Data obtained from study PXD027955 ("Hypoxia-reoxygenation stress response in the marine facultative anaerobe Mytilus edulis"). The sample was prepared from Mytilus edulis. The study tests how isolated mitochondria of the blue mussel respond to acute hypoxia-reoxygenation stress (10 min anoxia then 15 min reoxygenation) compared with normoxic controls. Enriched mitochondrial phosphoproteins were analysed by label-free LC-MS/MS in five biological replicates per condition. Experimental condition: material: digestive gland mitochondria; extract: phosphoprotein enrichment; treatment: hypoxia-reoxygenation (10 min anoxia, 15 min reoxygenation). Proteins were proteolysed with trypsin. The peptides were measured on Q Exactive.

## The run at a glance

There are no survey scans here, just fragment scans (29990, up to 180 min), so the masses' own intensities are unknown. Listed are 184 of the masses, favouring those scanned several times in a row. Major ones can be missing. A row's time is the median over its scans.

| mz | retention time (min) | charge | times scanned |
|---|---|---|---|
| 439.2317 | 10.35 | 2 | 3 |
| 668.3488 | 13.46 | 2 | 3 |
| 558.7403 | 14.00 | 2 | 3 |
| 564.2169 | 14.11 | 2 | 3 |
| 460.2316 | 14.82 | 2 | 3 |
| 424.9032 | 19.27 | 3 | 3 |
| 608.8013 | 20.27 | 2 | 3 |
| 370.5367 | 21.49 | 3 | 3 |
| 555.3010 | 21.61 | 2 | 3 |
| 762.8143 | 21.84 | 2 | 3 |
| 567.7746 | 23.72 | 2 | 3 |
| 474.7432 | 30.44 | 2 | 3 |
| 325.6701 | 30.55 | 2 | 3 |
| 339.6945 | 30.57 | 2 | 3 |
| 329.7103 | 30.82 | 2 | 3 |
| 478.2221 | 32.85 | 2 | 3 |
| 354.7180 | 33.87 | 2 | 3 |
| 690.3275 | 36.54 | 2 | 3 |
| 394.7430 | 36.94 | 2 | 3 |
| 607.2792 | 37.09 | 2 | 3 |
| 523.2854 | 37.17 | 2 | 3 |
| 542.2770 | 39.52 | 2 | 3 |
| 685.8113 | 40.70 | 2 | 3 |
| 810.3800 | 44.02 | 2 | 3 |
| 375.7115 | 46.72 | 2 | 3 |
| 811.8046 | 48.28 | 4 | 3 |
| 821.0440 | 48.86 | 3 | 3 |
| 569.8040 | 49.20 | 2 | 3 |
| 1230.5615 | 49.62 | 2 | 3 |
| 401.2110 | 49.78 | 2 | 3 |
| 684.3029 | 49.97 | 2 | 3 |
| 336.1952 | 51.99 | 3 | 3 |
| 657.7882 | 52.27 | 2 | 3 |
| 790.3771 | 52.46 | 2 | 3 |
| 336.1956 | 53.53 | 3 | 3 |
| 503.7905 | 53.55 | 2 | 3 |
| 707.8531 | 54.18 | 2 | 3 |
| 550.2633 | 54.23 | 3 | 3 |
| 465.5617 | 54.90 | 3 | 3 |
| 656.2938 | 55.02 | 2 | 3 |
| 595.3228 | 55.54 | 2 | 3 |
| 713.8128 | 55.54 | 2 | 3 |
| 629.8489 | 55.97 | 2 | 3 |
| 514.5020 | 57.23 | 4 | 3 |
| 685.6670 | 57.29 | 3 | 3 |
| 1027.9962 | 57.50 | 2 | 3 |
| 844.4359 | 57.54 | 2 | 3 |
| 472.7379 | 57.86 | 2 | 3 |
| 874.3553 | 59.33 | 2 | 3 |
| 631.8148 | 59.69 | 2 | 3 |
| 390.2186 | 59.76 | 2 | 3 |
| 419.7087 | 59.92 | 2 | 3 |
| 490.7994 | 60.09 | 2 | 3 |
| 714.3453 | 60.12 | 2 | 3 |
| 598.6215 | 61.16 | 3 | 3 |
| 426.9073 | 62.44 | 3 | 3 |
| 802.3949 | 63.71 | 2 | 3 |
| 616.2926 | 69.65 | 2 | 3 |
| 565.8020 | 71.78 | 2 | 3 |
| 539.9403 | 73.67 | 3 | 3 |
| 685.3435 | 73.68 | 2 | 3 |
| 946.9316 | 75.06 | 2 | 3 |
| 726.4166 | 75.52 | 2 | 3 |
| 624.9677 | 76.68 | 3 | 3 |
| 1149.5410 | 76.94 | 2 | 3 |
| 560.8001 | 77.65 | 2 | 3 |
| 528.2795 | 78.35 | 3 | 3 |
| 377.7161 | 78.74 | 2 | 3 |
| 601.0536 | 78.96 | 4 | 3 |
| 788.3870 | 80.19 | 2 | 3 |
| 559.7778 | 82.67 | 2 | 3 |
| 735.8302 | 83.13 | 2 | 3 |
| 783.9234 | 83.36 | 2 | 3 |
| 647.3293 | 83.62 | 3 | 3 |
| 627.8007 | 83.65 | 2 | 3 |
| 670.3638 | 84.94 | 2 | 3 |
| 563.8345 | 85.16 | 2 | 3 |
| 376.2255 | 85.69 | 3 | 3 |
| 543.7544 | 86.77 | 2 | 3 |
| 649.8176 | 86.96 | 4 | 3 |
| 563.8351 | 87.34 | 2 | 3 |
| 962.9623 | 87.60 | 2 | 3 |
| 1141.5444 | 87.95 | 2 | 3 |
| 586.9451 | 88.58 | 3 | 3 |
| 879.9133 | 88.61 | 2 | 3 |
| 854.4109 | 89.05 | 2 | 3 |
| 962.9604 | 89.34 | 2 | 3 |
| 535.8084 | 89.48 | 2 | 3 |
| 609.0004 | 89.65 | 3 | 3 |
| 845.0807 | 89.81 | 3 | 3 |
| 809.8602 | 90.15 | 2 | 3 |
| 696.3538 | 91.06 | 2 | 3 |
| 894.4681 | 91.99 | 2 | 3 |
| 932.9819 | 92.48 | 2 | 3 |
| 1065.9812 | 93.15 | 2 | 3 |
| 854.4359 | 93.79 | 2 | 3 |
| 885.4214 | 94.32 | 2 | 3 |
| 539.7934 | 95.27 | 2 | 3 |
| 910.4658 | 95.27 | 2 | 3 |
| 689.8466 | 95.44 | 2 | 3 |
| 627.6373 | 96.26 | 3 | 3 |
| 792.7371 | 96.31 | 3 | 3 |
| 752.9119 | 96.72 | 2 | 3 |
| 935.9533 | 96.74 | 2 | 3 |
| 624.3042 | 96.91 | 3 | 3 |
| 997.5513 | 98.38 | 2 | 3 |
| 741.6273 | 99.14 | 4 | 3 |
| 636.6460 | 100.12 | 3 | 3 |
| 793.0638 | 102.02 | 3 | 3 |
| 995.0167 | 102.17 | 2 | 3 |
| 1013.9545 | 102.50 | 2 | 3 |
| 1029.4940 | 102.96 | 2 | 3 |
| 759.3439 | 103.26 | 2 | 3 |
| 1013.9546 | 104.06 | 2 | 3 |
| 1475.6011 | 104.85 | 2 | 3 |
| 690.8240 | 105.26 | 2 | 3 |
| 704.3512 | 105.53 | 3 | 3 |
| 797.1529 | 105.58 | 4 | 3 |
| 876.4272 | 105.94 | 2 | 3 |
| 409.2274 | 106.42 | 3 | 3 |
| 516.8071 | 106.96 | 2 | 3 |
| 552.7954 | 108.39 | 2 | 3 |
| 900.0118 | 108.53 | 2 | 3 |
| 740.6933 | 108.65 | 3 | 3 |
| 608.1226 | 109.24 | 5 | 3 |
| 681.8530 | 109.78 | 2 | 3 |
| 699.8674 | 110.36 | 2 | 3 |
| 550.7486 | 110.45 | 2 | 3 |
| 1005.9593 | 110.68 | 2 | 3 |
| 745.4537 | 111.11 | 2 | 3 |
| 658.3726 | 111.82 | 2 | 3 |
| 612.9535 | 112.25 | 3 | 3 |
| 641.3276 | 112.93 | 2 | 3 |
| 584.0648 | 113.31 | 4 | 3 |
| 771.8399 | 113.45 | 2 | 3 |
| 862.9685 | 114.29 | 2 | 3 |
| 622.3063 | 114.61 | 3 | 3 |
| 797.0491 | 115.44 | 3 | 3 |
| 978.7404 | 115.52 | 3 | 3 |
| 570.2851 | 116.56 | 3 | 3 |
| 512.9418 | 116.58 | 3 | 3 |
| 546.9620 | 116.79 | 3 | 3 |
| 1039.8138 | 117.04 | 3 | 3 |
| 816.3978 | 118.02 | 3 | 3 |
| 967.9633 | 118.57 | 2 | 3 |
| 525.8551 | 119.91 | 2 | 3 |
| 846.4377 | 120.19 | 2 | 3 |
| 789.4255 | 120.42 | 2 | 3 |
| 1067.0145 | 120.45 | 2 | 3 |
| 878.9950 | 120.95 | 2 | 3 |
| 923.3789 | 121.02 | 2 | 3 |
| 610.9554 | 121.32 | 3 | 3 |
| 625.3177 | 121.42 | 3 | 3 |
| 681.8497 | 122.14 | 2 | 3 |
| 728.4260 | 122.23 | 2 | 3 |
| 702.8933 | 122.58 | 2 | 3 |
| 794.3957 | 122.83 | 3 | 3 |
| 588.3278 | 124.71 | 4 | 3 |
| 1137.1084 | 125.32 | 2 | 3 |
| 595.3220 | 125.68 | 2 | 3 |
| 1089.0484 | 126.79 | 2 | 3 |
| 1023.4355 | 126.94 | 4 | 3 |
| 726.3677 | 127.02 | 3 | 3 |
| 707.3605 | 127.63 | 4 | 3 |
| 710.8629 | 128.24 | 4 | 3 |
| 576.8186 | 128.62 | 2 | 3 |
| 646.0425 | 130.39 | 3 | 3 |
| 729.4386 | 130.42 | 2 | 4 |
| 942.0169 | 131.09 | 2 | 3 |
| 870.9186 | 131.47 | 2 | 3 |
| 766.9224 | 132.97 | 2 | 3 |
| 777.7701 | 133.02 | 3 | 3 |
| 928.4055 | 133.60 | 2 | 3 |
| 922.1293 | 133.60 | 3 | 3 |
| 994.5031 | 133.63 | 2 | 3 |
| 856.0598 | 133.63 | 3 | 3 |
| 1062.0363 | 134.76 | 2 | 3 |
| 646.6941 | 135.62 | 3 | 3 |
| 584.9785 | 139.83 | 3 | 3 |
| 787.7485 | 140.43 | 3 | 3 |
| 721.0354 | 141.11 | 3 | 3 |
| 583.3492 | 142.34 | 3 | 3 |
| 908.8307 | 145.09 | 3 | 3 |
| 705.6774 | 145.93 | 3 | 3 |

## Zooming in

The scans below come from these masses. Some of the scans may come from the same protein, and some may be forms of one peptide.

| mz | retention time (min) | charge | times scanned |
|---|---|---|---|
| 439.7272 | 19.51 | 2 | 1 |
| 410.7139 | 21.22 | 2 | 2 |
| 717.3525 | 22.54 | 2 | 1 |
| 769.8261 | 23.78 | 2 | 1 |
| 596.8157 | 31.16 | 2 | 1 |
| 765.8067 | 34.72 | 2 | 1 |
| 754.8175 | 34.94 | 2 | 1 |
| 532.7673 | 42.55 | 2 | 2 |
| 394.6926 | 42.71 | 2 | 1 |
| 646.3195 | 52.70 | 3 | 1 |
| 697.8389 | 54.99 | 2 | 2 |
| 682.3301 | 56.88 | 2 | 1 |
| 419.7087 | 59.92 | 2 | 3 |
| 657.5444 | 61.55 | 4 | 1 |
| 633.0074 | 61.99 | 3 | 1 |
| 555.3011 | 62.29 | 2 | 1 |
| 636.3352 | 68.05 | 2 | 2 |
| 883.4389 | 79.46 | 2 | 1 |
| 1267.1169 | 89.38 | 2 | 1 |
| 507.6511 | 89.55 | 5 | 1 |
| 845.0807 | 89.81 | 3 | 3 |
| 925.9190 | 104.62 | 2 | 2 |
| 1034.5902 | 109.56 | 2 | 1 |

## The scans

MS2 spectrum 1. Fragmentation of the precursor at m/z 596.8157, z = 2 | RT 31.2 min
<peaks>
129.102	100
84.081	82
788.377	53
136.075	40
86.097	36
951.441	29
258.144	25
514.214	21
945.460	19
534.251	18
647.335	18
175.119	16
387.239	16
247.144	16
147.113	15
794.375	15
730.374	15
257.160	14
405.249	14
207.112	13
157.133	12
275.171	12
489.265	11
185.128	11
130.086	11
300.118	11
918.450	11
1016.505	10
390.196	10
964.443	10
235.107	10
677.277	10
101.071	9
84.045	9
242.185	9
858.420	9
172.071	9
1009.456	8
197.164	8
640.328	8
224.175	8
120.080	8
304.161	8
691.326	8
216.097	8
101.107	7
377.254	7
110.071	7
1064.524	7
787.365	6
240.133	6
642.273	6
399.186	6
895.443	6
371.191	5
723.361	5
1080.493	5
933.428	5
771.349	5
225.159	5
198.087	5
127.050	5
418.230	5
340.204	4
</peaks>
Explained peaks: [(147.113, "y1 +K"), (275.171, "y2 +Q"), (390.196, "y3 +D"), (489.265, "y4 +V"), (691.326, "y6 +SD"), (788.377, "y7 +P"), (951.441, "y8 +Y"), (1064.524, "y9 +L"), (242.185, "b2 +KL"), (405.249, "b3 +Y"), (918.450, "b8"), (129.102, "y1-H2O"), (130.086, "y1-NH3"), (257.160, "y2-H2O"), (258.144, "y2-NH3"), (771.349, "y7-NH3"), (933.428, "y8-H2O"), (224.175, "b2-H2O"), (225.159, "b2-NH3"), (387.239, "b3-H2O"), (101.107, "a1"), (377.254, "a3"), (300.118, "internal-PSD"), (399.186, "internal-PSDV"), (514.214, "internal-PSDVD"), (642.273, "internal-PSDVDQ"), (84.045, "imm Q-NH3"), (84.081, "imm K-NH3"), (86.097, "imm L/I"), (101.071, "imm Q"), (136.075, "imm Y")]
Proposed peptide: KLYPSDVDQK [0.99]
From: Calreticulin (MEDL_18512, A0A8S3R7D4)

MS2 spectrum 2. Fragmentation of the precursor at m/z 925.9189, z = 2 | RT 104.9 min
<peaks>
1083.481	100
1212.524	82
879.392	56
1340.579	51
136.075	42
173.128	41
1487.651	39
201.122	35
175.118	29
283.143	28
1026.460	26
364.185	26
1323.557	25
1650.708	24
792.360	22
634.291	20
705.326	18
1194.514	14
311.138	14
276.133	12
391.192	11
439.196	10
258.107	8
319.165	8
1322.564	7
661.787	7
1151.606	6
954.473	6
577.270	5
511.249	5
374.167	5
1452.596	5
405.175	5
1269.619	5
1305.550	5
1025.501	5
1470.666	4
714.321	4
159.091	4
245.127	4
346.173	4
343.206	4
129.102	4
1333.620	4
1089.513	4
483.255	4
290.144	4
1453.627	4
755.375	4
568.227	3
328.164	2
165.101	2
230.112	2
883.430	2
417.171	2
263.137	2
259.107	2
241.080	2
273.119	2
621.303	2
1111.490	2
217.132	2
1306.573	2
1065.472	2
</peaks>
Explained peaks: [(175.118, "y1 +R"), (290.144, "y2 +D"), (391.192, "y3 +T"), (577.270, "y4 +W"), (634.291, "y5 +G"), (705.326, "y6 +A"), (792.360, "y7 +S"), (879.392, "y8 +S"), (1026.460, "y9 +F"), (1083.481, "y10 +G"), (1212.524, "y11 +E"), (1340.579, "y12 +Q"), (1487.651, "y13 +F"), (1650.708, "y14 +Y"), (201.122, "b2 +TV"), (364.185, "b3 +Y"), (511.249, "b4 +F"), (273.119, "y2-NH3"), (374.167, "y3-NH3"), (1065.472, "y10-H2O"), (1194.514, "y11-H2O"), (1322.564, "y12-H2O"), (1323.557, "y12-NH3"), (661.787, "y12-H2O++"), (346.173, "b3-H2O"), (621.303, "b5-H2O"), (173.128, "a2"), (483.255, "a4"), (230.112, "internal-QE-CO"), (258.107, "internal-QE"), (263.137, "internal-VY"), (276.133, "internal-FQ"), (283.143, "internal-YF-CO"), (311.138, "internal-YF"), (405.175, "internal-FQE"), (439.196, "internal-YFQ"), (136.075, "imm Y"), (159.091, "imm W")]
Proposed peptide: TVYFQEGFSSAGWTDR [0.99]
From: Calreticulin (MEDL_18512, A0A8S3R7D4)

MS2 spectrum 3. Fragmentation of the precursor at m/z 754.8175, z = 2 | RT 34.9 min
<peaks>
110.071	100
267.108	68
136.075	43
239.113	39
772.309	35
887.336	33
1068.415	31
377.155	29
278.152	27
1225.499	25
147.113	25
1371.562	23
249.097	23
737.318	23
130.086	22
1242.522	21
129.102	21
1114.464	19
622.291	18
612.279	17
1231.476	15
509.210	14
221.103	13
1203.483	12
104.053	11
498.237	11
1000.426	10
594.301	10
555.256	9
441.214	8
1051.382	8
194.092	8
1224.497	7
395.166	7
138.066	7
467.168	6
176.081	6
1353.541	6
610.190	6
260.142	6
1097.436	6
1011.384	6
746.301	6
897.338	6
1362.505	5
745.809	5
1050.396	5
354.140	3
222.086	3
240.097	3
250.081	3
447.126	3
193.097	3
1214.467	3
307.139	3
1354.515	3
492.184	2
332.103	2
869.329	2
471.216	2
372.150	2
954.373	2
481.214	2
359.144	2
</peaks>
Explained peaks: [(147.113, "y1 +K"), (278.152, "y2 +M"), (441.214, "y3 +Y"), (498.237, "y4 +G"), (555.256, "y5 +G"), (612.279, "y6 +G"), (772.309, "y7 +C(cam)"), (887.336, "y8 +D"), (1000.426, "y9 +I"), (1114.464, "y10 +N"), (1242.522, "y11 +Q"), (1371.562, "y12 +E"), (267.108, "b2 +HE"), (395.166, "b3 +Q"), (509.210, "b4 +N"), (622.291, "b5 +I"), (737.318, "b6 +D"), (954.373, "b8 +C(cam)G"), (1011.384, "b9 +G"), (1068.415, "b10 +G"), (1231.476, "b11 +Y"), (1362.505, "b12 +M"), (129.102, "y1-H2O"), (130.086, "y1-NH3"), (260.142, "y2-H2O"), (481.214, "y4-NH3"), (869.329, "y8-H2O"), (1097.436, "y10-NH3"), (1225.499, "y11-NH3"), (1353.541, "y12-H2O"), (249.097, "b2-H2O"), (377.155, "b3-H2O"), (492.184, "b4-NH3"), (1050.396, "b10-H2O"), (1051.382, "b10-NH3"), (239.113, "a2"), (594.301, "a5"), (1203.483, "a11"), (745.809, "precursor-H2O++"), (746.301, "precursor-NH3++"), (332.103, "internal-C(cam)GGG"), (354.140, "internal-EQN-H2O"), (372.150, "internal-EQN"), (471.216, "internal-QNID"), (104.053, "imm M"), (110.071, "imm H"), (136.075, "imm Y")]
Proposed peptide: HEQNIDC(cam)GGGYMK [0.99]
From: Calreticulin (MEDL_18512, A0A8S3R7D4)

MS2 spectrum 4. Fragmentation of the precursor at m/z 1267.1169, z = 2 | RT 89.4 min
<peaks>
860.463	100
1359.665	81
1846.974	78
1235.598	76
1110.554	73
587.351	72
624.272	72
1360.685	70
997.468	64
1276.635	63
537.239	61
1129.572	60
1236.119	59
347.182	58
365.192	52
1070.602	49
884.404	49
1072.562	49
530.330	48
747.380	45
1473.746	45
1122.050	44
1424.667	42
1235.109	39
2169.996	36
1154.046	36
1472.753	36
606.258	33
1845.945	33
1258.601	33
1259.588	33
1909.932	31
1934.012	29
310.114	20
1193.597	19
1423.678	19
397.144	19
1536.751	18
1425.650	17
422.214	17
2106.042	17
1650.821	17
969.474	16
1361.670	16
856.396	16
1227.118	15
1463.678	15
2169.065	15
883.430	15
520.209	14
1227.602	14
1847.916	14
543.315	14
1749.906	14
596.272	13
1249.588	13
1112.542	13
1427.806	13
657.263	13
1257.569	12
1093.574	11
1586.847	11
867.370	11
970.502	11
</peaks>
Explained peaks: [(530.330, "y5"), (587.351, "y6 +G"), (747.380, "y7 +C(cam)"), (860.463, "y8 +I"), (1129.572, "y11 +GPD"), (1276.635, "y12 +F"), (1423.678, "y13 +M(ox)"), (1536.751, "y14 +I"), (1909.932, "y17 +PYL"), (365.192, "b3 +NLH"), (422.214, "b4 +G"), (537.239, "b5 +D"), (624.272, "b6 +S"), (997.468, "b9 +PYL"), (1110.554, "b10 +I"), (1112.542, "y11-NH3"), (1259.588, "y12-NH3"), (1359.665, "y13-CH4SO"), (1472.753, "y14-CH4SO"), (1845.945, "y17-CH4SO"), (347.182, "b3-H2O"), (520.209, "b5-NH3"), (606.258, "b6-H2O"), (867.370, "b8-NH3"), (1193.597, "b11-CH4SO"), (969.474, "a9"), (1235.109, "precursor-CH4SO++"), (1258.601, "precursor-NH3++"), (310.114, "internal-HGD"), (397.144, "internal-HGDS"), (1473.746, "y14-CH4SO M+1")]
Proposed peptide: NLHGDSPYLIM(ox)FGPDIC(cam)GPGTKK [0.99]
From: Calreticulin (MEDL_18512, A0A8S3R7D4)

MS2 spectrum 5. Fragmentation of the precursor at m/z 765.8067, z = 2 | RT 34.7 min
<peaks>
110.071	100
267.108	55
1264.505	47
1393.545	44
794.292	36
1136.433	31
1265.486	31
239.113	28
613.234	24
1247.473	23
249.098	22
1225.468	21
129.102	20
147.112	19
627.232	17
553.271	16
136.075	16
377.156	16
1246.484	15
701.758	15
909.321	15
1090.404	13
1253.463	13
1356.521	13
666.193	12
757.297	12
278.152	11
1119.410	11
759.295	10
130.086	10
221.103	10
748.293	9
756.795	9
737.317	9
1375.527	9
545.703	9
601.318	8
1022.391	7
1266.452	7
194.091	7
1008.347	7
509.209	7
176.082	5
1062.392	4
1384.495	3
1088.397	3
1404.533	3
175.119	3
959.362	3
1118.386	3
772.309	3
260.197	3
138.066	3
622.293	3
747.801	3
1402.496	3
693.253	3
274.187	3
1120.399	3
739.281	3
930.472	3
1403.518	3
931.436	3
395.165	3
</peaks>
Relative to scan 3, the neutral mass is about 21.98 Da heavier. Shared peaks include that scan's b2, b3, b4, b5, y1, y2 and y7. Shifted by that mass: scan 3's b6 to 759.295, b10 to 1090.404, b11 to 1253.463, b12 to 1384.495, y8 to 909.321.
Explained peaks: [(147.112, "y1 +K"), (278.152, "y2 +M"), (772.309, "y7"), (909.321, "y8 +D(na)"), (1022.391, "y9 +I"), (1136.433, "y10 +N"), (1264.505, "y11 +Q"), (1393.545, "y12 +E"), (267.108, "b2 +HE"), (395.165, "b3 +Q"), (509.209, "b4 +N"), (622.293, "b5 +I"), (759.295, "b6 +D(na)"), (1090.404, "b10"), (545.703, "b10++"), (1253.463, "b11 +Y"), (627.232, "b11++"), (1384.495, "b12 +M"), (129.102, "y1-H2O"), (130.086, "y1-NH3"), (1119.410, "y10-NH3"), (1246.484, "y11-H2O"), (1247.473, "y11-NH3"), (1375.527, "y12-H2O"), (249.098, "b2-H2O"), (377.156, "b3-H2O"), (239.113, "a2"), (1225.468, "a11"), (756.795, "precursor-H2O++"), (757.297, "precursor-NH3++"), (110.071, "imm H"), (136.075, "imm Y")]
Proposed peptide: HEQNIDC(cam)GGGYMK + a sodium ion in place of a proton (+21.982 Da) (site open) [0.90]
From: Calreticulin (MEDL_18512, A0A8S3R7D4)

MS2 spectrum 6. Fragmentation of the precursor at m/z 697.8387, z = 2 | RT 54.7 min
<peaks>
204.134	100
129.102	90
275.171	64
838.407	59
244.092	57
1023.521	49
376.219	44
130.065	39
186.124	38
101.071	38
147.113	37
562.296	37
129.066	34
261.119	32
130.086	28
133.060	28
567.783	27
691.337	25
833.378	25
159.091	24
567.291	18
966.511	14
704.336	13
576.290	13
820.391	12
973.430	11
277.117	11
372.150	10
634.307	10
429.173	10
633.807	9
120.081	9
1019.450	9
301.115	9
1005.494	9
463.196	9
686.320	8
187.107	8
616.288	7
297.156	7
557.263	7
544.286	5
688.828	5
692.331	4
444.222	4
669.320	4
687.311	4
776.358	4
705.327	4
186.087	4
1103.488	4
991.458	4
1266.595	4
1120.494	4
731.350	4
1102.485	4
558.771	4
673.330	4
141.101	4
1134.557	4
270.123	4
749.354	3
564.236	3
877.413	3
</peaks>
Explained peaks: [(147.113, "y1 +K"), (204.134, "y2 +G"), (275.171, "y3 +A"), (376.219, "y4 +T"), (562.296, "y5 +W"), (691.337, "y6 +E"), (838.407, "y7 +F"), (966.511, "y8 +K"), (1023.521, "y9 +G"), (576.290, "y10++ +Q"), (1266.595, "y11 +D"), (633.807, "y11++"), (669.320, "y12++ +A"), (129.066, "b2 +GA"), (244.092, "b3 +D"), (372.150, "b4 +Q"), (429.173, "b5 +G"), (557.263, "b6 +K"), (704.336, "b7 +F"), (833.378, "b8 +E"), (1019.450, "b9 +W"), (1120.494, "b10 +T"), (129.102, "y1-H2O"), (130.086, "y1-NH3"), (186.124, "y2-H2O"), (187.107, "y2-NH3"), (544.286, "y5-H2O"), (673.330, "y6-H2O"), (820.391, "y7-H2O"), (1134.557, "y10-NH3"), (567.291, "y10-H2O++"), (567.783, "y10-NH3++"), (686.320, "b7-H2O"), (687.311, "b7-NH3"), (1102.485, "b10-H2O"), (1103.488, "b10-NH3"), (101.071, "a2"), (991.458, "a9"), (688.828, "precursor-H2O++"), (186.087, "internal-QG"), (277.117, "internal-FE"), (301.115, "internal-DQG"), (463.196, "internal-FEW"), (120.081, "imm F"), (159.091, "imm W"), (634.307, "y11++ M+1")]
Proposed peptide: GADQGKFEWTAGK [0.99]
From: Calreticulin (MEDL_18512, A0A8S3R7D4)

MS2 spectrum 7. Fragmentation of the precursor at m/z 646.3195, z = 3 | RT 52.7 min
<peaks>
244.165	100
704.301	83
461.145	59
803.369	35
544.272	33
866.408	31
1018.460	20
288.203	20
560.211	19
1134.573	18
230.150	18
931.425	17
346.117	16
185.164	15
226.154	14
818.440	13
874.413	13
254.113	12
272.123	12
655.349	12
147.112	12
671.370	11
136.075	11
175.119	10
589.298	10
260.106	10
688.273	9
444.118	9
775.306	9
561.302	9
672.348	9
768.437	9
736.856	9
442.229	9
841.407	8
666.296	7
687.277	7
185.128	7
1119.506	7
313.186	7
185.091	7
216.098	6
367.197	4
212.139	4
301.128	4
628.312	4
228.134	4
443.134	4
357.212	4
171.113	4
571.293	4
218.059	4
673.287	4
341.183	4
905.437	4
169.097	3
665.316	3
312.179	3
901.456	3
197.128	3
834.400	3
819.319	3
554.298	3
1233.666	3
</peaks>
Explained peaks: [(147.112, "y1 +K"), (244.165, "y2 +P"), (544.272, "y5 +GQD"), (704.301, "y6 +C(cam)"), (803.369, "y7 +V"), (874.413, "y8 +A"), (931.425, "y9 +G"), (1018.460, "y10 +S"), (1119.506, "y11 +T"), (230.150, "b2 +TK"), (671.370, "b7"), (818.440, "b8 +F"), (1134.573, "b12"), (226.154, "y2-H2O"), (341.183, "y3-H2O"), (687.277, "y6-NH3"), (212.139, "b2-H2O"), (171.113, "internal-LG"), (185.091, "internal-PS"), (216.098, "internal-SGA"), (218.059, "internal-C(cam)G"), (228.134, "internal-GAV"), (254.113, "internal-PSS-H2O"), (260.106, "internal-VC(cam)"), (272.123, "internal-PSS"), (313.186, "internal-KPS"), (346.117, "internal-C(cam)GQ"), (442.229, "internal-PSSLG"), (461.145, "internal-C(cam)GQD"), (589.298, "internal-PSSLGF")]
Proposed peptide: TKPSSLGFTSGAVC(cam)GQDPK [0.99]
From: Inactive rhomboid protein 2 (MEDL_40396, A0A8S3T0R8)

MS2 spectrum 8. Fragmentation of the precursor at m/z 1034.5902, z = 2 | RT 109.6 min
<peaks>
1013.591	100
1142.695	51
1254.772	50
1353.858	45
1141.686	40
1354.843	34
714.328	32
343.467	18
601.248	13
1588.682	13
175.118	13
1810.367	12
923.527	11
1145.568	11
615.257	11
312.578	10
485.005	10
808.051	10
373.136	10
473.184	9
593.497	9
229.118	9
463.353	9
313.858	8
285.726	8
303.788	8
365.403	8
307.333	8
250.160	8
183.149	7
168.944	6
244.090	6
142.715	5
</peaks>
Explained peaks: [(175.118, "y1 +R"), (1013.591, "y9"), (1141.686, "y10 +K"), (1254.772, "y11 +L"), (1353.858, "y12 +V"), (229.118, "b2 +VE"), (473.184, "b4 +DE"), (601.248, "b5 +Q"), (714.328, "b6 +L"), (373.136, "internal-DEQ"), (1142.695, "y10 M+1")]
Proposed peptide: VEDEQLVLKPSLSIELVR with an M+1 precursor [0.90]
From: Inactive rhomboid protein 2 (MEDL_40396, A0A8S3T0R8)

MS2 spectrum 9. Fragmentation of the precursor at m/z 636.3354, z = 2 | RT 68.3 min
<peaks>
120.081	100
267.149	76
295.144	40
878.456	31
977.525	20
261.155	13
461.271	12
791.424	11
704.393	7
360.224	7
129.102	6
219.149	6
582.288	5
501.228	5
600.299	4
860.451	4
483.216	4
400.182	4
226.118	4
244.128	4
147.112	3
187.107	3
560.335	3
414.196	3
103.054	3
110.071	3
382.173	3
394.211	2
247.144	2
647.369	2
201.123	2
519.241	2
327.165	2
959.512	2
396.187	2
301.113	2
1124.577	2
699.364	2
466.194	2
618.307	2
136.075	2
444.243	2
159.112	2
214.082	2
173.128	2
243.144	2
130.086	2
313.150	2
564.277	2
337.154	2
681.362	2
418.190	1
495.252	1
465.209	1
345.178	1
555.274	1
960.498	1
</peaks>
Explained peaks: [(147.112, "y1 +K"), (261.155, "y2 +N"), (360.224, "y3 +V"), (461.271, "y4 +T"), (560.335, "y5 +V"), (647.369, "y6 +S"), (704.393, "y7 +G"), (791.424, "y8 +S"), (878.456, "y9 +S"), (977.525, "y10 +V"), (295.144, "b2 +FF"), (394.211, "b3 +V"), (129.102, "y1-H2O"), (130.086, "y1-NH3"), (243.144, "y2-H2O"), (244.128, "y2-NH3"), (444.243, "y4-NH3"), (860.451, "y9-H2O"), (959.512, "y10-H2O"), (960.498, "y10-NH3"), (267.149, "a2"), (159.112, "internal-VS-CO"), (173.128, "internal-VT-CO"), (187.107, "internal-VS"), (201.123, "internal-VT"), (219.149, "internal-FV-CO"), (247.144, "internal-FV"), (345.178, "internal-GSVT"), (120.081, "imm F")]
Proposed peptide: FFVSSGSVTVNK [0.99]
From: F-ATPase delta subunit (MEDL_4735, A0A8S3Q2E4)

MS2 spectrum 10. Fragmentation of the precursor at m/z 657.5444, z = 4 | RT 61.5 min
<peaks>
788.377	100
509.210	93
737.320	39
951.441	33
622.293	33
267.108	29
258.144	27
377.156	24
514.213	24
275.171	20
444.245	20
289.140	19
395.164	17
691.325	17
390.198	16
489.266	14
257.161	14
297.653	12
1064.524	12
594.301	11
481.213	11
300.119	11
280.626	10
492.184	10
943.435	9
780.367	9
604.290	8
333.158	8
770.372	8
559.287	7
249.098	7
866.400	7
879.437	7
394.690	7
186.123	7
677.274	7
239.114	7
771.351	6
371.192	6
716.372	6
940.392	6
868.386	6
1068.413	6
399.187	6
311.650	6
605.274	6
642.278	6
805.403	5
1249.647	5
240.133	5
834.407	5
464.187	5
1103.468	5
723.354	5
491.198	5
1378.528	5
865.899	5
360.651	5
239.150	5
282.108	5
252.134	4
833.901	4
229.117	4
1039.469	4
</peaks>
Against scan 3, this peptide measures about 1118.53 Da heavier. Recurring here: scan 3's b2, b3, b4, b5, b6 and b10.
Explained peaks: [(275.171, "y2 +QK"), (390.198, "y3 +D"), (489.266, "y4 +V"), (604.290, "y5 +D"), (691.325, "y6 +S"), (788.377, "y7 +P"), (394.690, "y7++"), (951.441, "y8 +Y"), (1064.524, "y9 +L"), (1249.647, "y10 +K(cam)"), (780.367, "y12++ +YM(ox)"), (865.899, "y15++ +GGG"), (267.108, "b2 +HE"), (395.164, "b3 +Q"), (509.210, "b4 +N"), (622.293, "b5 +I"), (311.650, "b5++"), (737.320, "b6 +D"), (1068.413, "b10"), (257.161, "y2-H2O"), (258.144, "y2-NH3"), (770.372, "y7-H2O"), (771.351, "y7-NH3"), (833.901, "y15-CH4SO++"), (249.098, "b2-H2O"), (377.156, "b3-H2O"), (491.198, "b4-H2O"), (492.184, "b4-NH3"), (360.651, "b6-NH3++"), (239.114, "a2"), (481.213, "a4"), (594.301, "a5"), (229.117, "internal-ID"), (282.108, "internal-PSD-H2O"), (300.119, "internal-PSD"), (333.158, "internal-M(ox)K(cam)"), (399.187, "internal-PSDV"), (514.213, "internal-PSDVD"), (834.407, "y15-CH4SO++ M+1"), (866.400, "y15++ M+1")]
Proposed peptide: HEQNIDC(cam)GGGYM(ox)K(cam)LYPSDVDQK [0.90]
From: Calreticulin (MEDL_18512, A0A8S3R7D4)

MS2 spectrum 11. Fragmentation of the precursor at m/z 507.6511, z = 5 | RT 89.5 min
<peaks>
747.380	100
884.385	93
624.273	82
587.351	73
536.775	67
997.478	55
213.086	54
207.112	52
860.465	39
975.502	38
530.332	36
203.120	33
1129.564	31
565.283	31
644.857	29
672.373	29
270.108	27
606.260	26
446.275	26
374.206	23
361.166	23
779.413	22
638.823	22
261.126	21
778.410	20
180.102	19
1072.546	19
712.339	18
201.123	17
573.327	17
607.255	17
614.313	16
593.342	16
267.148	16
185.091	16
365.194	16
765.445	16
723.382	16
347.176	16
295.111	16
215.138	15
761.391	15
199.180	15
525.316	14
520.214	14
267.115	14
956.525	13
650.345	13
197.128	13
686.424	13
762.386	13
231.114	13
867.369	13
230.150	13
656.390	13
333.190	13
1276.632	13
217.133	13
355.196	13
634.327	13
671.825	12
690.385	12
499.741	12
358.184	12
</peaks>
Explained peaks: [(530.332, "y5"), (587.351, "y6 +G"), (747.380, "y7 +C(cam)"), (860.465, "y8 +I"), (975.502, "y9 +D"), (1072.546, "y10 +P"), (536.775, "y10++"), (358.184, "y10+++"), (1129.564, "y11 +G"), (565.283, "y11++"), (1276.632, "y12 +F"), (638.823, "y12++"), (712.339, "y13++ +M(ox)"), (365.194, "b3 +NLH"), (624.273, "b6 +GDS"), (361.166, "b7++ +P"), (884.385, "b8 +Y"), (997.478, "b9 +L"), (520.214, "b5-NH3"), (606.260, "b6-H2O"), (867.369, "b8-NH3"), (185.091, "internal-SP"), (213.086, "internal-PD"), (230.150, "internal-TK"), (261.126, "internal-PY"), (267.115, "internal-M(ox)F-CO"), (270.108, "internal-GPD"), (295.111, "internal-M(ox)F"), (374.206, "internal-PYL"), (634.327, "internal-PYLIM(ox)")]
Proposed peptide: NLHGDSPYLIM(ox)FGPDIC(cam)GPGTKK with an M+1 precursor [0.99]
From: Calreticulin (MEDL_18512, A0A8S3R7D4)

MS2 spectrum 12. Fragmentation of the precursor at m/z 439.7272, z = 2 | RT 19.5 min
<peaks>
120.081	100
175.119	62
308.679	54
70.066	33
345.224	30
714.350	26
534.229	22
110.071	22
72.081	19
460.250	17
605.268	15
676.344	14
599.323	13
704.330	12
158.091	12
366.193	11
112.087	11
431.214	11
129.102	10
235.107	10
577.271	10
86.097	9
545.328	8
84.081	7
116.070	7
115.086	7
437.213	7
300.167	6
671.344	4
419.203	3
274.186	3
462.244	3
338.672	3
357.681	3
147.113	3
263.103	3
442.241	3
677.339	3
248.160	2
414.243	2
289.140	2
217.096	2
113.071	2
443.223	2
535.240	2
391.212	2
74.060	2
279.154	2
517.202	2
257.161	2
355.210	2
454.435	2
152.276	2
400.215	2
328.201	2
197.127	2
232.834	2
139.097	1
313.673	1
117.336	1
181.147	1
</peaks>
Explained peaks: [(175.119, "y1 +R"), (274.186, "y2 +V"), (345.224, "y3 +A"), (460.250, "y4 +D"), (308.679, "y5++ +R"), (366.193, "y6++ +D"), (263.103, "b2 +FD"), (419.203, "b3 +R"), (534.229, "b4 +D"), (605.268, "b5 +A"), (704.330, "b6 +V"), (158.091, "y1-NH3"), (257.161, "y2-NH3"), (328.201, "y3-NH3"), (442.241, "y4-H2O"), (443.223, "y4-NH3"), (599.323, "y5-NH3"), (300.167, "y5-NH3++"), (714.350, "y6-NH3"), (357.681, "y6-NH3++"), (517.202, "b4-NH3"), (235.107, "a2"), (391.212, "a3"), (577.271, "a5"), (676.344, "a6"), (431.214, "precursor-NH3++"), (72.081, "imm V"), (112.087, "imm R-NH3"), (120.081, "imm F")]
Proposed peptide: FDRDAVR [0.99]
From: F-ATPase delta subunit (MEDL_4735, A0A8S3Q2E4)

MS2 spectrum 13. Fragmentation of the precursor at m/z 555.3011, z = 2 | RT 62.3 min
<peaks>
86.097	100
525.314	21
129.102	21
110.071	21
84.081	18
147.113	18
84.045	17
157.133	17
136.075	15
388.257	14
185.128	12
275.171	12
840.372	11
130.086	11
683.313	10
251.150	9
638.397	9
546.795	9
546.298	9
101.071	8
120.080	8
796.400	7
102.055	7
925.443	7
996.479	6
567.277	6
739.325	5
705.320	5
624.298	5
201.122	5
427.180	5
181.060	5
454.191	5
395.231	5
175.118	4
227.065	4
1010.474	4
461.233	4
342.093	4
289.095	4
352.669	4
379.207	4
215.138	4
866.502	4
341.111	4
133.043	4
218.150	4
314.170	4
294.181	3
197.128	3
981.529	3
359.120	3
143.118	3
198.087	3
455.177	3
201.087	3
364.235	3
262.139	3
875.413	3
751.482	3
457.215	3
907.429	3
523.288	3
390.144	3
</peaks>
Explained peaks: [(147.113, "y1 +K"), (218.150, "y2 +A"), (275.171, "y3 +G"), (388.257, "y4 +L"), (525.314, "y5 +H"), (638.397, "y6 +I"), (751.482, "y7 +L"), (866.502, "y8 +D"), (981.529, "y9 +D"), (359.120, "b3 +QDD"), (129.102, "y1-H2O"), (130.086, "y1-NH3"), (201.122, "y2-NH3"), (227.065, "b2-NH3"), (341.111, "b3-H2O"), (342.093, "b3-NH3"), (454.191, "b4-H2O"), (455.177, "b4-NH3"), (567.277, "b5-H2O"), (705.320, "b6-NH3"), (352.669, "b6-H2O++"), (101.071, "a1"), (546.298, "precursor-H2O++"), (251.150, "internal-IH"), (364.235, "internal-LIH"), (379.207, "internal-HLGA"), (84.045, "imm Q-NH3"), (84.081, "imm K-NH3"), (86.097, "imm L/I"), (110.071, "imm H"), (546.795, "precursor-H2O++ M+1")]
Proposed peptide: QDDLIHLGAK [0.99]
From: Inactive rhomboid protein 2 (MEDL_40396, A0A8S3T0R8)

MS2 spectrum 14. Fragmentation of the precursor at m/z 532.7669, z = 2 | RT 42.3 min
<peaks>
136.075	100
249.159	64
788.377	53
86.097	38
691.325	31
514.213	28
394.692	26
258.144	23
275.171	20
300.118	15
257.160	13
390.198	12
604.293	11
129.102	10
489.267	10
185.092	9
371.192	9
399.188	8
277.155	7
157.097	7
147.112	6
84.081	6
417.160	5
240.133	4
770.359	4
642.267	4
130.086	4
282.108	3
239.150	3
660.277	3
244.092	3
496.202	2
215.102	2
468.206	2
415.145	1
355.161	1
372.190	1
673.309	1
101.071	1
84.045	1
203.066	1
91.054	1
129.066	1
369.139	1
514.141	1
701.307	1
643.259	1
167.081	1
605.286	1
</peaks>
Against scan 1, the neutral mass is about 128.10 Da lighter. The peaks in common include that scan's y1, y2, y3, y4, y6 and y7. Moved by the same mass: scan 1's b3 to 277.155 (b2 here).
Explained peaks: [(147.112, "y1 +K"), (275.171, "y2 +Q"), (390.198, "y3 +D"), (489.267, "y4 +V"), (604.293, "y5 +D"), (691.325, "y6 +S"), (788.377, "y7 +P"), (394.692, "y7++"), (277.155, "b2 +LY"), (129.102, "y1-H2O"), (130.086, "y1-NH3"), (257.160, "y2-H2O"), (258.144, "y2-NH3"), (372.190, "y3-H2O"), (673.309, "y6-H2O"), (770.359, "y7-H2O"), (249.159, "a2"), (157.097, "internal-PS-CO"), (167.081, "internal-PS-H2O"), (185.092, "internal-PS"), (203.066, "internal-SD"), (215.102, "internal-DV"), (244.092, "internal-DQ"), (282.108, "internal-PSD-H2O"), (300.118, "internal-PSD"), (399.188, "internal-PSDV"), (417.160, "internal-SDVD"), (514.213, "internal-PSDVD"), (642.267, "internal-PSDVDQ"), (84.045, "imm Q-NH3"), (84.081, "imm K-NH3"), (86.097, "imm L/I"), (101.071, "imm Q"), (136.075, "imm Y")]
Proposed peptide: LYPSDVDQK [0.99]
From: Calreticulin (MEDL_18512, A0A8S3R7D4)

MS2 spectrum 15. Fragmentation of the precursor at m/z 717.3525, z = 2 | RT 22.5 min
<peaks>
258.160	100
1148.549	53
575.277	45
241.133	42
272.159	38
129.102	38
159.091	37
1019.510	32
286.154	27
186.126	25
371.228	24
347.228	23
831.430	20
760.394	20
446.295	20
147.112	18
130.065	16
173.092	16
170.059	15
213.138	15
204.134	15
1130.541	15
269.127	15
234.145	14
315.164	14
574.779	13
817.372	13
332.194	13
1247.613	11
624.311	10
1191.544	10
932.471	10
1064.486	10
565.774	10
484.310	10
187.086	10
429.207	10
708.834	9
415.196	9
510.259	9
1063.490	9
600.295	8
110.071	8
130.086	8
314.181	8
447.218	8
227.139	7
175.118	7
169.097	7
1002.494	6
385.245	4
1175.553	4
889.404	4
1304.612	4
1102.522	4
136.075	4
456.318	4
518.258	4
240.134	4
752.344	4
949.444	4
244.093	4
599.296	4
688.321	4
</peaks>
Explained peaks: [(147.112, "y1 +K"), (204.134, "y2 +G"), (332.194, "y3 +Q"), (447.218, "y4 +D"), (518.258, "y5 +A"), (575.277, "y6 +G"), (760.394, "y7 +K(cam)"), (831.430, "y8 +A"), (932.471, "y9 +T"), (1019.510, "y10 +S"), (510.259, "y10++"), (1148.549, "y11 +E"), (574.779, "y11++"), (1247.613, "y12 +V"), (624.311, "y12++"), (286.154, "b2 +WV"), (415.196, "b3 +E"), (1102.522, "b10"), (129.102, "y1-H2O"), (130.086, "y1-NH3"), (314.181, "y3-H2O"), (315.164, "y3-NH3"), (429.207, "y4-H2O"), (1002.494, "y10-NH3"), (1130.541, "y11-H2O"), (565.774, "y11-H2O++"), (258.160, "a2"), (708.834, "precursor-NH3++"), (173.092, "internal-TA"), (244.093, "internal-DQ"), (159.091, "imm W")]
Proposed peptide: WVESTAK(cam)GADQGK [0.90]
From: Calreticulin (MEDL_18512, A0A8S3R7D4)

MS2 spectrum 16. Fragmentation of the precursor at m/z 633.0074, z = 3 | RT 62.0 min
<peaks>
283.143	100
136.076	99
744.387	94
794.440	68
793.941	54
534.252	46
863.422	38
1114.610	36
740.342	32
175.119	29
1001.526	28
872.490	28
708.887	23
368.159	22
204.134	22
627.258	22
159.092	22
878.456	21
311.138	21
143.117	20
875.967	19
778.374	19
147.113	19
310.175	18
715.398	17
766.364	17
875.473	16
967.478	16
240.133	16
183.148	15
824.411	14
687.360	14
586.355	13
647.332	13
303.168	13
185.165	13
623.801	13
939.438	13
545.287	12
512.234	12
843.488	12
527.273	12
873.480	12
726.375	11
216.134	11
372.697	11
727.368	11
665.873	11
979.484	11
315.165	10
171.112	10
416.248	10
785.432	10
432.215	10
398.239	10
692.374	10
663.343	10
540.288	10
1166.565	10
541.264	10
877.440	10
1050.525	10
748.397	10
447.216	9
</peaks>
Explained peaks: [(147.113, "y1 +K"), (204.134, "y2 +G"), (447.216, "y4 +NE"), (534.252, "y5 +S"), (647.332, "y6 +I"), (744.387, "y7 +P"), (372.697, "y7++"), (872.490, "y8 +K"), (1001.526, "y9 +E"), (1114.610, "y10 +L"), (708.887, "y13++ +SSK"), (793.941, "y15++ +GI"), (875.473, "y16++ +Y"), (311.138, "b2 +FY"), (368.159, "b3 +G"), (315.165, "y3-H2O"), (726.375, "y7-H2O"), (727.368, "y7-NH3"), (785.432, "y15-NH3++"), (283.143, "a2"), (216.134, "internal-SK"), (303.168, "internal-SSK"), (416.248, "internal-ISSK"), (541.264, "internal-PISNE"), (136.076, "imm Y"), (794.440, "y15++ M+1"), (875.967, "y16++ M+1")]
Proposed peptide: FYGISSKLEKPISNEGK [0.99]
From: Calreticulin (MEDL_18512, A0A8S3R7D4)
Probably co-isolated: VAQNILDSDYK (2+, m/z 633.32): b2 171.112, y2 310.175, y4 512.234, y5 627.258, y6 740.342, y8 967.478, y10 1166.565

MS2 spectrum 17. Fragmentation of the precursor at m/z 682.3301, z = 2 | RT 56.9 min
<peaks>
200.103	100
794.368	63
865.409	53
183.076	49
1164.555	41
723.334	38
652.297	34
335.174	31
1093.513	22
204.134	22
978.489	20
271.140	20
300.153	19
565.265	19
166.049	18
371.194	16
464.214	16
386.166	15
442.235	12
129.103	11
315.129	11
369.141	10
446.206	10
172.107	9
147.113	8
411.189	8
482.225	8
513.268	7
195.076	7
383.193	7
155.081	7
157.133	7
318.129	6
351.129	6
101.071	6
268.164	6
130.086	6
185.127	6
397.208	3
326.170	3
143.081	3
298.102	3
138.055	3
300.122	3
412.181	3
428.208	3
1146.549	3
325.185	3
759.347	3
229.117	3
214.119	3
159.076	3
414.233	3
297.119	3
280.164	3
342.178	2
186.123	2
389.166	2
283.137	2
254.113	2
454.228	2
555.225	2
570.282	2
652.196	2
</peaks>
Explained peaks: [(147.113, "y1 +K"), (204.134, "y2 +G"), (335.174, "y3 +M"), (464.214, "y4 +E"), (565.265, "y5 +T"), (652.297, "y6 +S"), (723.334, "y7 +A"), (794.368, "y8 +A"), (865.409, "y9 +A"), (978.489, "y10 +L"), (1093.513, "y11 +D"), (1164.555, "y12 +A"), (200.103, "b2 +AQ"), (271.140, "b3 +A"), (386.166, "b4 +D"), (570.282, "b6 +LA"), (129.103, "y1-H2O"), (130.086, "y1-NH3"), (186.123, "y2-H2O"), (446.206, "y4-H2O"), (1146.549, "y12-H2O"), (183.076, "b2-NH3"), (254.113, "b3-NH3"), (369.141, "b4-NH3"), (482.225, "b5-NH3"), (172.107, "a2"), (143.081, "internal-AA"), (157.133, "internal-LA-CO"), (159.076, "internal-AS"), (185.127, "internal-LA"), (214.119, "internal-AAA"), (229.117, "internal-DL"), (300.153, "internal-ADL"), (315.129, "internal-QAD"), (318.129, "internal-STE"), (371.194, "internal-ADLA"), (389.166, "internal-ASTE"), (101.071, "imm Q")]
Proposed peptide: AQADLAAASTEMGK [0.99]
From: F-ATPase delta subunit (MEDL_4735, A0A8S3Q2E4)

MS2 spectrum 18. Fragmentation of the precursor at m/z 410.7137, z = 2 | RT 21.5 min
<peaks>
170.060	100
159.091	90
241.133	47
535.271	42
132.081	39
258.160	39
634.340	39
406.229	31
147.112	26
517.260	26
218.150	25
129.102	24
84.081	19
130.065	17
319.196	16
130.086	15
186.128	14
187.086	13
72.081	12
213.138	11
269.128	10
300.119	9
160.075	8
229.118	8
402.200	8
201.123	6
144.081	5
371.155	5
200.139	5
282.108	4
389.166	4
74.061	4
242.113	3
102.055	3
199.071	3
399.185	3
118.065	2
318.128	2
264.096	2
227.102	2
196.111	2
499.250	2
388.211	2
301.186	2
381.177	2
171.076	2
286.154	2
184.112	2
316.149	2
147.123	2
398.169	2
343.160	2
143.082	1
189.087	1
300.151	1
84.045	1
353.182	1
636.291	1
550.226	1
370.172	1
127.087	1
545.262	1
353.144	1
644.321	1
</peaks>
Against scan 15, the neutral mass is about 613.28 Da lighter. Shared peaks include scan 15's b2 and y1. Moved by the same mass: scan 15's y8 to 218.150 (y2 here), y9 to 319.196 (y3 here), y10 to 406.229 (y4 here), y11 to 535.271 (y5 here), y12 to 634.340 (y6 here).
Explained peaks: [(147.112, "y1 +K"), (218.150, "y2 +A"), (319.196, "y3 +T"), (406.229, "y4 +S"), (535.271, "y5 +E"), (634.340, "y6 +V"), (286.154, "b2 +WV"), (129.102, "y1-H2O"), (130.086, "y1-NH3"), (200.139, "y2-H2O"), (201.123, "y2-NH3"), (301.186, "y3-H2O"), (517.260, "y5-H2O"), (258.160, "a2"), (402.200, "precursor-NH3++"), (171.076, "internal-ST-H2O"), (189.087, "internal-ST"), (229.118, "internal-VE"), (300.119, "internal-EST-H2O"), (316.149, "internal-VES"), (318.128, "internal-EST"), (389.166, "internal-ESTA"), (72.081, "imm V"), (74.061, "imm T"), (84.045, "imm E-H2O"), (84.081, "imm K-NH3"), (102.055, "imm E"), (159.091, "imm W")]
Proposed peptide: WVESTAK [0.99]
From: Calreticulin (MEDL_18512, A0A8S3R7D4)

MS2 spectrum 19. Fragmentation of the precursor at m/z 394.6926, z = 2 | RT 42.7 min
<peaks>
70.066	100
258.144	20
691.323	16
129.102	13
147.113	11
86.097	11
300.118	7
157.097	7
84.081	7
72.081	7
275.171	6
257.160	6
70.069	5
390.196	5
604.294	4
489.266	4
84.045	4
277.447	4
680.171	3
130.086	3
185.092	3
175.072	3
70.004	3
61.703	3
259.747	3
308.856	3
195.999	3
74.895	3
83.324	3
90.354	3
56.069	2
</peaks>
Against scan 14, this peptide measures about 276.15 Da lighter. The peaks in common include that scan's y1, y2, y3, y4, y5 and y6.
Explained peaks: [(147.113, "y1 +K"), (275.171, "y2 +Q"), (390.196, "y3 +D"), (489.266, "y4 +V"), (604.294, "y5 +D"), (691.323, "y6 +S"), (185.092, "b2 +PS"), (300.118, "b3 +D"), (129.102, "y1-H2O"), (130.086, "y1-NH3"), (257.160, "y2-H2O"), (258.144, "y2-NH3"), (157.097, "a2"), (70.066, "imm P"), (72.081, "imm V"), (84.045, "imm Q-NH3"), (84.081, "imm K-NH3")]
Proposed peptide: PSDVDQK [0.99]
From: Calreticulin (MEDL_18512, A0A8S3R7D4)

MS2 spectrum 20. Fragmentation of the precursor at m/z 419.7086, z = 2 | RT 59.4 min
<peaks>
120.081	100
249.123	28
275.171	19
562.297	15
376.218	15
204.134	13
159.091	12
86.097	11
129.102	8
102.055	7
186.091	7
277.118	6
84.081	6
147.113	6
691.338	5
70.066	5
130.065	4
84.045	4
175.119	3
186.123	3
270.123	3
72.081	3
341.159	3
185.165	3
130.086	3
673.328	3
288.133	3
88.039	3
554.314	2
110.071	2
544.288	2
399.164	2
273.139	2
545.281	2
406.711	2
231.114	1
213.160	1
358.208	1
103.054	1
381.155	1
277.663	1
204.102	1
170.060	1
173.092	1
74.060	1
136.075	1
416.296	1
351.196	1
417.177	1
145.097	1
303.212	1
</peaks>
Compared with scan 6, the neutral mass is about 556.26 Da lighter. The peaks in common include scan 6's y1, y2, y3, y4, y5 and y6. Shifted by that mass: scan 6's b8 to 277.118 (b2 here).
Explained peaks: [(147.113, "y1 +K"), (204.134, "y2 +G"), (275.171, "y3 +A"), (376.218, "y4 +T"), (562.297, "y5 +W"), (691.338, "y6 +E"), (277.118, "b2 +FE"), (129.102, "y1-H2O"), (130.086, "y1-NH3"), (186.123, "y2-H2O"), (358.208, "y4-H2O"), (544.288, "y5-H2O"), (273.139, "y5-NH3++"), (673.328, "y6-H2O"), (249.123, "a2"), (145.097, "internal-TA-CO"), (173.092, "internal-TA"), (270.123, "internal-WT-H2O"), (288.133, "internal-WT"), (399.164, "internal-EWT-H2O"), (417.177, "internal-EWT"), (74.060, "imm T"), (84.045, "imm E-H2O"), (84.081, "imm K-NH3"), (102.055, "imm E"), (120.081, "imm F"), (159.091, "imm W")]
Proposed peptide: FEWTAGK [0.99]
From: Calreticulin (MEDL_18512, A0A8S3R7D4)

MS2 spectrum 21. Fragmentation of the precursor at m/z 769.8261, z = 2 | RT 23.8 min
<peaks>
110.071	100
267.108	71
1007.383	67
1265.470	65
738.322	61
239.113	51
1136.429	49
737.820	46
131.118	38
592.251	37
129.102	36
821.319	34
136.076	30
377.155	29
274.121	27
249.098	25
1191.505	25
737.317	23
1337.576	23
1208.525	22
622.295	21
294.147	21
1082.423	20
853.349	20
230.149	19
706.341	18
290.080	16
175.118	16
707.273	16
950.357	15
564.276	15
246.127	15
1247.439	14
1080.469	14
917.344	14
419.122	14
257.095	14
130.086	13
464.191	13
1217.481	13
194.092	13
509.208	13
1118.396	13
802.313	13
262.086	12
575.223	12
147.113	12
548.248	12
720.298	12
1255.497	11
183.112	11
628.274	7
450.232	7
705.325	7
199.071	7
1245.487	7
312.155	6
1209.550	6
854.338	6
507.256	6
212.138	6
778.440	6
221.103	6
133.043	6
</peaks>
Against scan 3, this peptide measures about 30.02 Da heavier. Recurring here: scan 3's b2, b4, b5, b6 and y1. Shifted by that mass: that scan's y7 to 802.313, y8 to 917.344.
Explained peaks: [(147.113, "y1 +K"), (294.147, "y2 +M(ox)"), (628.274, "y6"), (802.313, "y7 +C(pam)"), (917.344, "y8 +D"), (267.108, "b2 +HE"), (509.208, "b4 +QN"), (622.295, "b5 +I"), (737.317, "b6 +D"), (1082.423, "b10"), (1245.487, "b11 +Y"), (129.102, "y1-H2O"), (130.086, "y1-NH3"), (230.149, "y2-CH4SO"), (450.232, "y4-CH4SO"), (507.256, "y5-CH4SO"), (564.276, "y6-CH4SO"), (738.322, "y7-CH4SO"), (853.349, "y8-CH4SO"), (1080.469, "y10-CH4SO"), (1208.525, "y11-CH4SO"), (1255.497, "y11-NH3"), (1337.576, "y12-CH4SO"), (249.098, "b2-H2O"), (377.155, "b3-H2O"), (720.298, "b6-NH3"), (1007.383, "b9-H2O"), (239.113, "a2"), (737.820, "precursor-CH4SO++"), (262.086, "internal-DC(pam)-CO"), (290.080, "internal-DC(pam)"), (110.071, "imm H"), (136.076, "imm Y")]
Proposed peptide: HEQNIDC(pam)GGGYM(ox)K [0.90]
From: Calreticulin (MEDL_18512, A0A8S3R7D4)

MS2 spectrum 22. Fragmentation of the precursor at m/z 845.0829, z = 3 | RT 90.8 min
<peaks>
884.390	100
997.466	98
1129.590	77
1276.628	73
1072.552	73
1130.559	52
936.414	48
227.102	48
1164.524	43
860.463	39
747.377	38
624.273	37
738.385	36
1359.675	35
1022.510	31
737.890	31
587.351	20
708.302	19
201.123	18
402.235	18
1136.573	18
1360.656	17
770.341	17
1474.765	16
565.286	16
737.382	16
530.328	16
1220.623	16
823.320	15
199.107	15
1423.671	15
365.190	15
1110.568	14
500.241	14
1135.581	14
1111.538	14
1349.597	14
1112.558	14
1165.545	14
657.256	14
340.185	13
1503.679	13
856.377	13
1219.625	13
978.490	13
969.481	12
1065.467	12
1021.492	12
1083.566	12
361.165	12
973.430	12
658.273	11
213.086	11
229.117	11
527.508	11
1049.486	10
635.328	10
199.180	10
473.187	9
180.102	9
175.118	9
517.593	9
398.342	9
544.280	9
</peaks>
The same neutral mass as scan 4, in a different charge state. Recurring here: that scan's b9, b10, y5, y6, y7, y8, y12 and y13.
Explained peaks: [(530.328, "y5"), (587.351, "y6 +G"), (747.377, "y7 +C(cam)"), (860.463, "y8 +I"), (1072.552, "y10 +PD"), (565.286, "y11++ +G"), (1276.628, "y12 +F"), (1423.671, "y13 +M(ox)"), (365.190, "b3 +NLH"), (624.273, "b6 +GDS"), (361.165, "b7++ +P"), (884.390, "b8 +Y"), (997.466, "b9 +L"), (1110.568, "b10 +I"), (1111.538, "y11-H2O"), (1112.558, "y11-NH3"), (1359.675, "y13-CH4SO"), (969.481, "a9")]
Proposed peptide: NLHGDSPYLIM(ox)FGPDIC(cam)GPGTKK [0.99]
From: Calreticulin (MEDL_18512, A0A8S3R7D4)

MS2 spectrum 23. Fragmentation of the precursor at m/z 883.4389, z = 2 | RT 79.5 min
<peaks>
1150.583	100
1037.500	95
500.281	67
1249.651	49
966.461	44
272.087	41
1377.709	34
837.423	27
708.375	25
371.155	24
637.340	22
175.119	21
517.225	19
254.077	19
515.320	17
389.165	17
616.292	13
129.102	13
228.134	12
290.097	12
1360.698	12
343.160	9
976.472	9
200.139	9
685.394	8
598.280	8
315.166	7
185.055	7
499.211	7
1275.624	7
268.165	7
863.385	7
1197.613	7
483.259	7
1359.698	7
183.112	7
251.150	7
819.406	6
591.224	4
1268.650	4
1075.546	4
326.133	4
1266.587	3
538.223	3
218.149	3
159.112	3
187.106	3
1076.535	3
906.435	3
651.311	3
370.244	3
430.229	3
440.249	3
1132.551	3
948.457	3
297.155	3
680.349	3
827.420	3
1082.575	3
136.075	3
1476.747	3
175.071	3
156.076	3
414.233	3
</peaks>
Explained peaks: [(175.119, "y1 +R"), (500.281, "y4 +PID"), (637.340, "y5 +H"), (708.375, "y6 +A"), (837.423, "y7 +E"), (966.461, "y8 +E"), (1037.500, "y9 +A"), (1150.583, "y10 +L"), (1249.651, "y11 +V"), (1377.709, "y12 +Q"), (290.097, "b3 +DSS"), (389.165, "b4 +V"), (517.225, "b5 +Q"), (616.292, "b6 +V"), (1266.587, "b12"), (483.259, "y4-NH3"), (819.406, "y7-H2O"), (948.457, "y8-H2O"), (1359.698, "y12-H2O"), (680.349, "y12-H2O++"), (185.055, "b2-H2O"), (272.087, "b3-H2O"), (371.155, "b4-H2O"), (499.211, "b5-H2O"), (598.280, "b6-H2O"), (175.071, "a2"), (159.112, "internal-SV-CO"), (187.106, "internal-SV"), (200.139, "internal-VQ-CO"), (228.134, "internal-VQ"), (297.155, "internal-SVQ-H2O"), (315.166, "internal-SVQ"), (414.233, "internal-SVQV")]
Proposed peptide: DSSVQVLAEEAHPIDR [0.99]
From: F-ATPase delta subunit (MEDL_4735, A0A8S3Q2E4)

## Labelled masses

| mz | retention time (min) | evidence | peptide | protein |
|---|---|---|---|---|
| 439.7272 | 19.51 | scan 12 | FDRDAVR | F-ATPase delta subunit (A0A8S3Q2E4) |
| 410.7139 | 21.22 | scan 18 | WVESTAK | Calreticulin (A0A8S3R7D4) |
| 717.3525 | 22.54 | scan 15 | WVESTAK(cam)GADQGK | Calreticulin (A0A8S3R7D4) |
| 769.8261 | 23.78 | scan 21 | HEQNIDC(pam)GGGYM(ox)K | Calreticulin (A0A8S3R7D4) |
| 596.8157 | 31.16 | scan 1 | KLYPSDVDQK | Calreticulin (A0A8S3R7D4) |
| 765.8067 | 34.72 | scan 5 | HEQNIDC(cam)GGGYMK with a sodium ion in place of a proton (+21.982 Da) (unlocalised) | Calreticulin (A0A8S3R7D4) |
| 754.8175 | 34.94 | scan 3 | HEQNIDC(cam)GGGYMK | Calreticulin (A0A8S3R7D4) |
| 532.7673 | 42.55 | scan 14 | LYPSDVDQK | Calreticulin (A0A8S3R7D4) |
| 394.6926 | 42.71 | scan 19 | PSDVDQK | Calreticulin (A0A8S3R7D4) |
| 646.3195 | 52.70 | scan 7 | TKPSSLGFTSGAVC(cam)GQDPK | Inactive rhomboid protein 2 (A0A8S3T0R8) |
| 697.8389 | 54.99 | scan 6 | GADQGKFEWTAGK | Calreticulin (A0A8S3R7D4) |
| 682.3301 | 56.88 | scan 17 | AQADLAAASTEMGK | F-ATPase delta subunit (A0A8S3Q2E4) |
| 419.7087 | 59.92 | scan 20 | FEWTAGK | Calreticulin (A0A8S3R7D4) |
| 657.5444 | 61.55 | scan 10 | HEQNIDC(cam)GGGYM(ox)K(cam)LYPSDVDQK | Calreticulin (A0A8S3R7D4) |
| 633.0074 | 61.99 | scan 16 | FYGISSKLEKPISNEGK | Calreticulin (A0A8S3R7D4) |
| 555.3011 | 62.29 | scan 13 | QDDLIHLGAK | Inactive rhomboid protein 2 (A0A8S3T0R8) |
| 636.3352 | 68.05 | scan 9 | FFVSSGSVTVNK | F-ATPase delta subunit (A0A8S3Q2E4) |
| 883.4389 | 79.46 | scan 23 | DSSVQVLAEEAHPIDR | F-ATPase delta subunit (A0A8S3Q2E4) |
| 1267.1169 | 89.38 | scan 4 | NLHGDSPYLIM(ox)FGPDIC(cam)GPGTKK | Calreticulin (A0A8S3R7D4) |
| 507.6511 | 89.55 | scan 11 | NLHGDSPYLIM(ox)FGPDIC(cam)GPGTKK with an M+1 precursor | Calreticulin (A0A8S3R7D4) |
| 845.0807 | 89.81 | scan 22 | NLHGDSPYLIM(ox)FGPDIC(cam)GPGTKK | Calreticulin (A0A8S3R7D4) |
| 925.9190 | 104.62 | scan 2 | TVYFQEGFSSAGWTDR | Calreticulin (A0A8S3R7D4) |
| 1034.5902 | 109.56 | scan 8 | VEDEQLVLKPSLSIELVR with an M+1 precursor | Inactive rhomboid protein 2 (A0A8S3T0R8) |

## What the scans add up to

- Scans 1, 2, 3, 4, 5, 6, 10, 11, 14, 15, 16, 18, 19, 20, 21 and 22: 12 peptides of Calreticulin (MEDL_18512, A0A8S3R7D4). These scans cover residues 19-54, 73-89 and 99-143 of its 412 residues.
- Scans 7, 8 and 13: 3 peptides of Inactive rhomboid protein 2 (MEDL_40396, A0A8S3T0R8). These scans cover residues 288-305, 318-327 and 384-402 of its 728 residues.
- Scans 9, 12, 17 and 23: 4 peptides of F-ATPase delta subunit (MEDL_4735, A0A8S3Q2E4). These scans cover residues 92-126 and 132-145 of its 163 residues.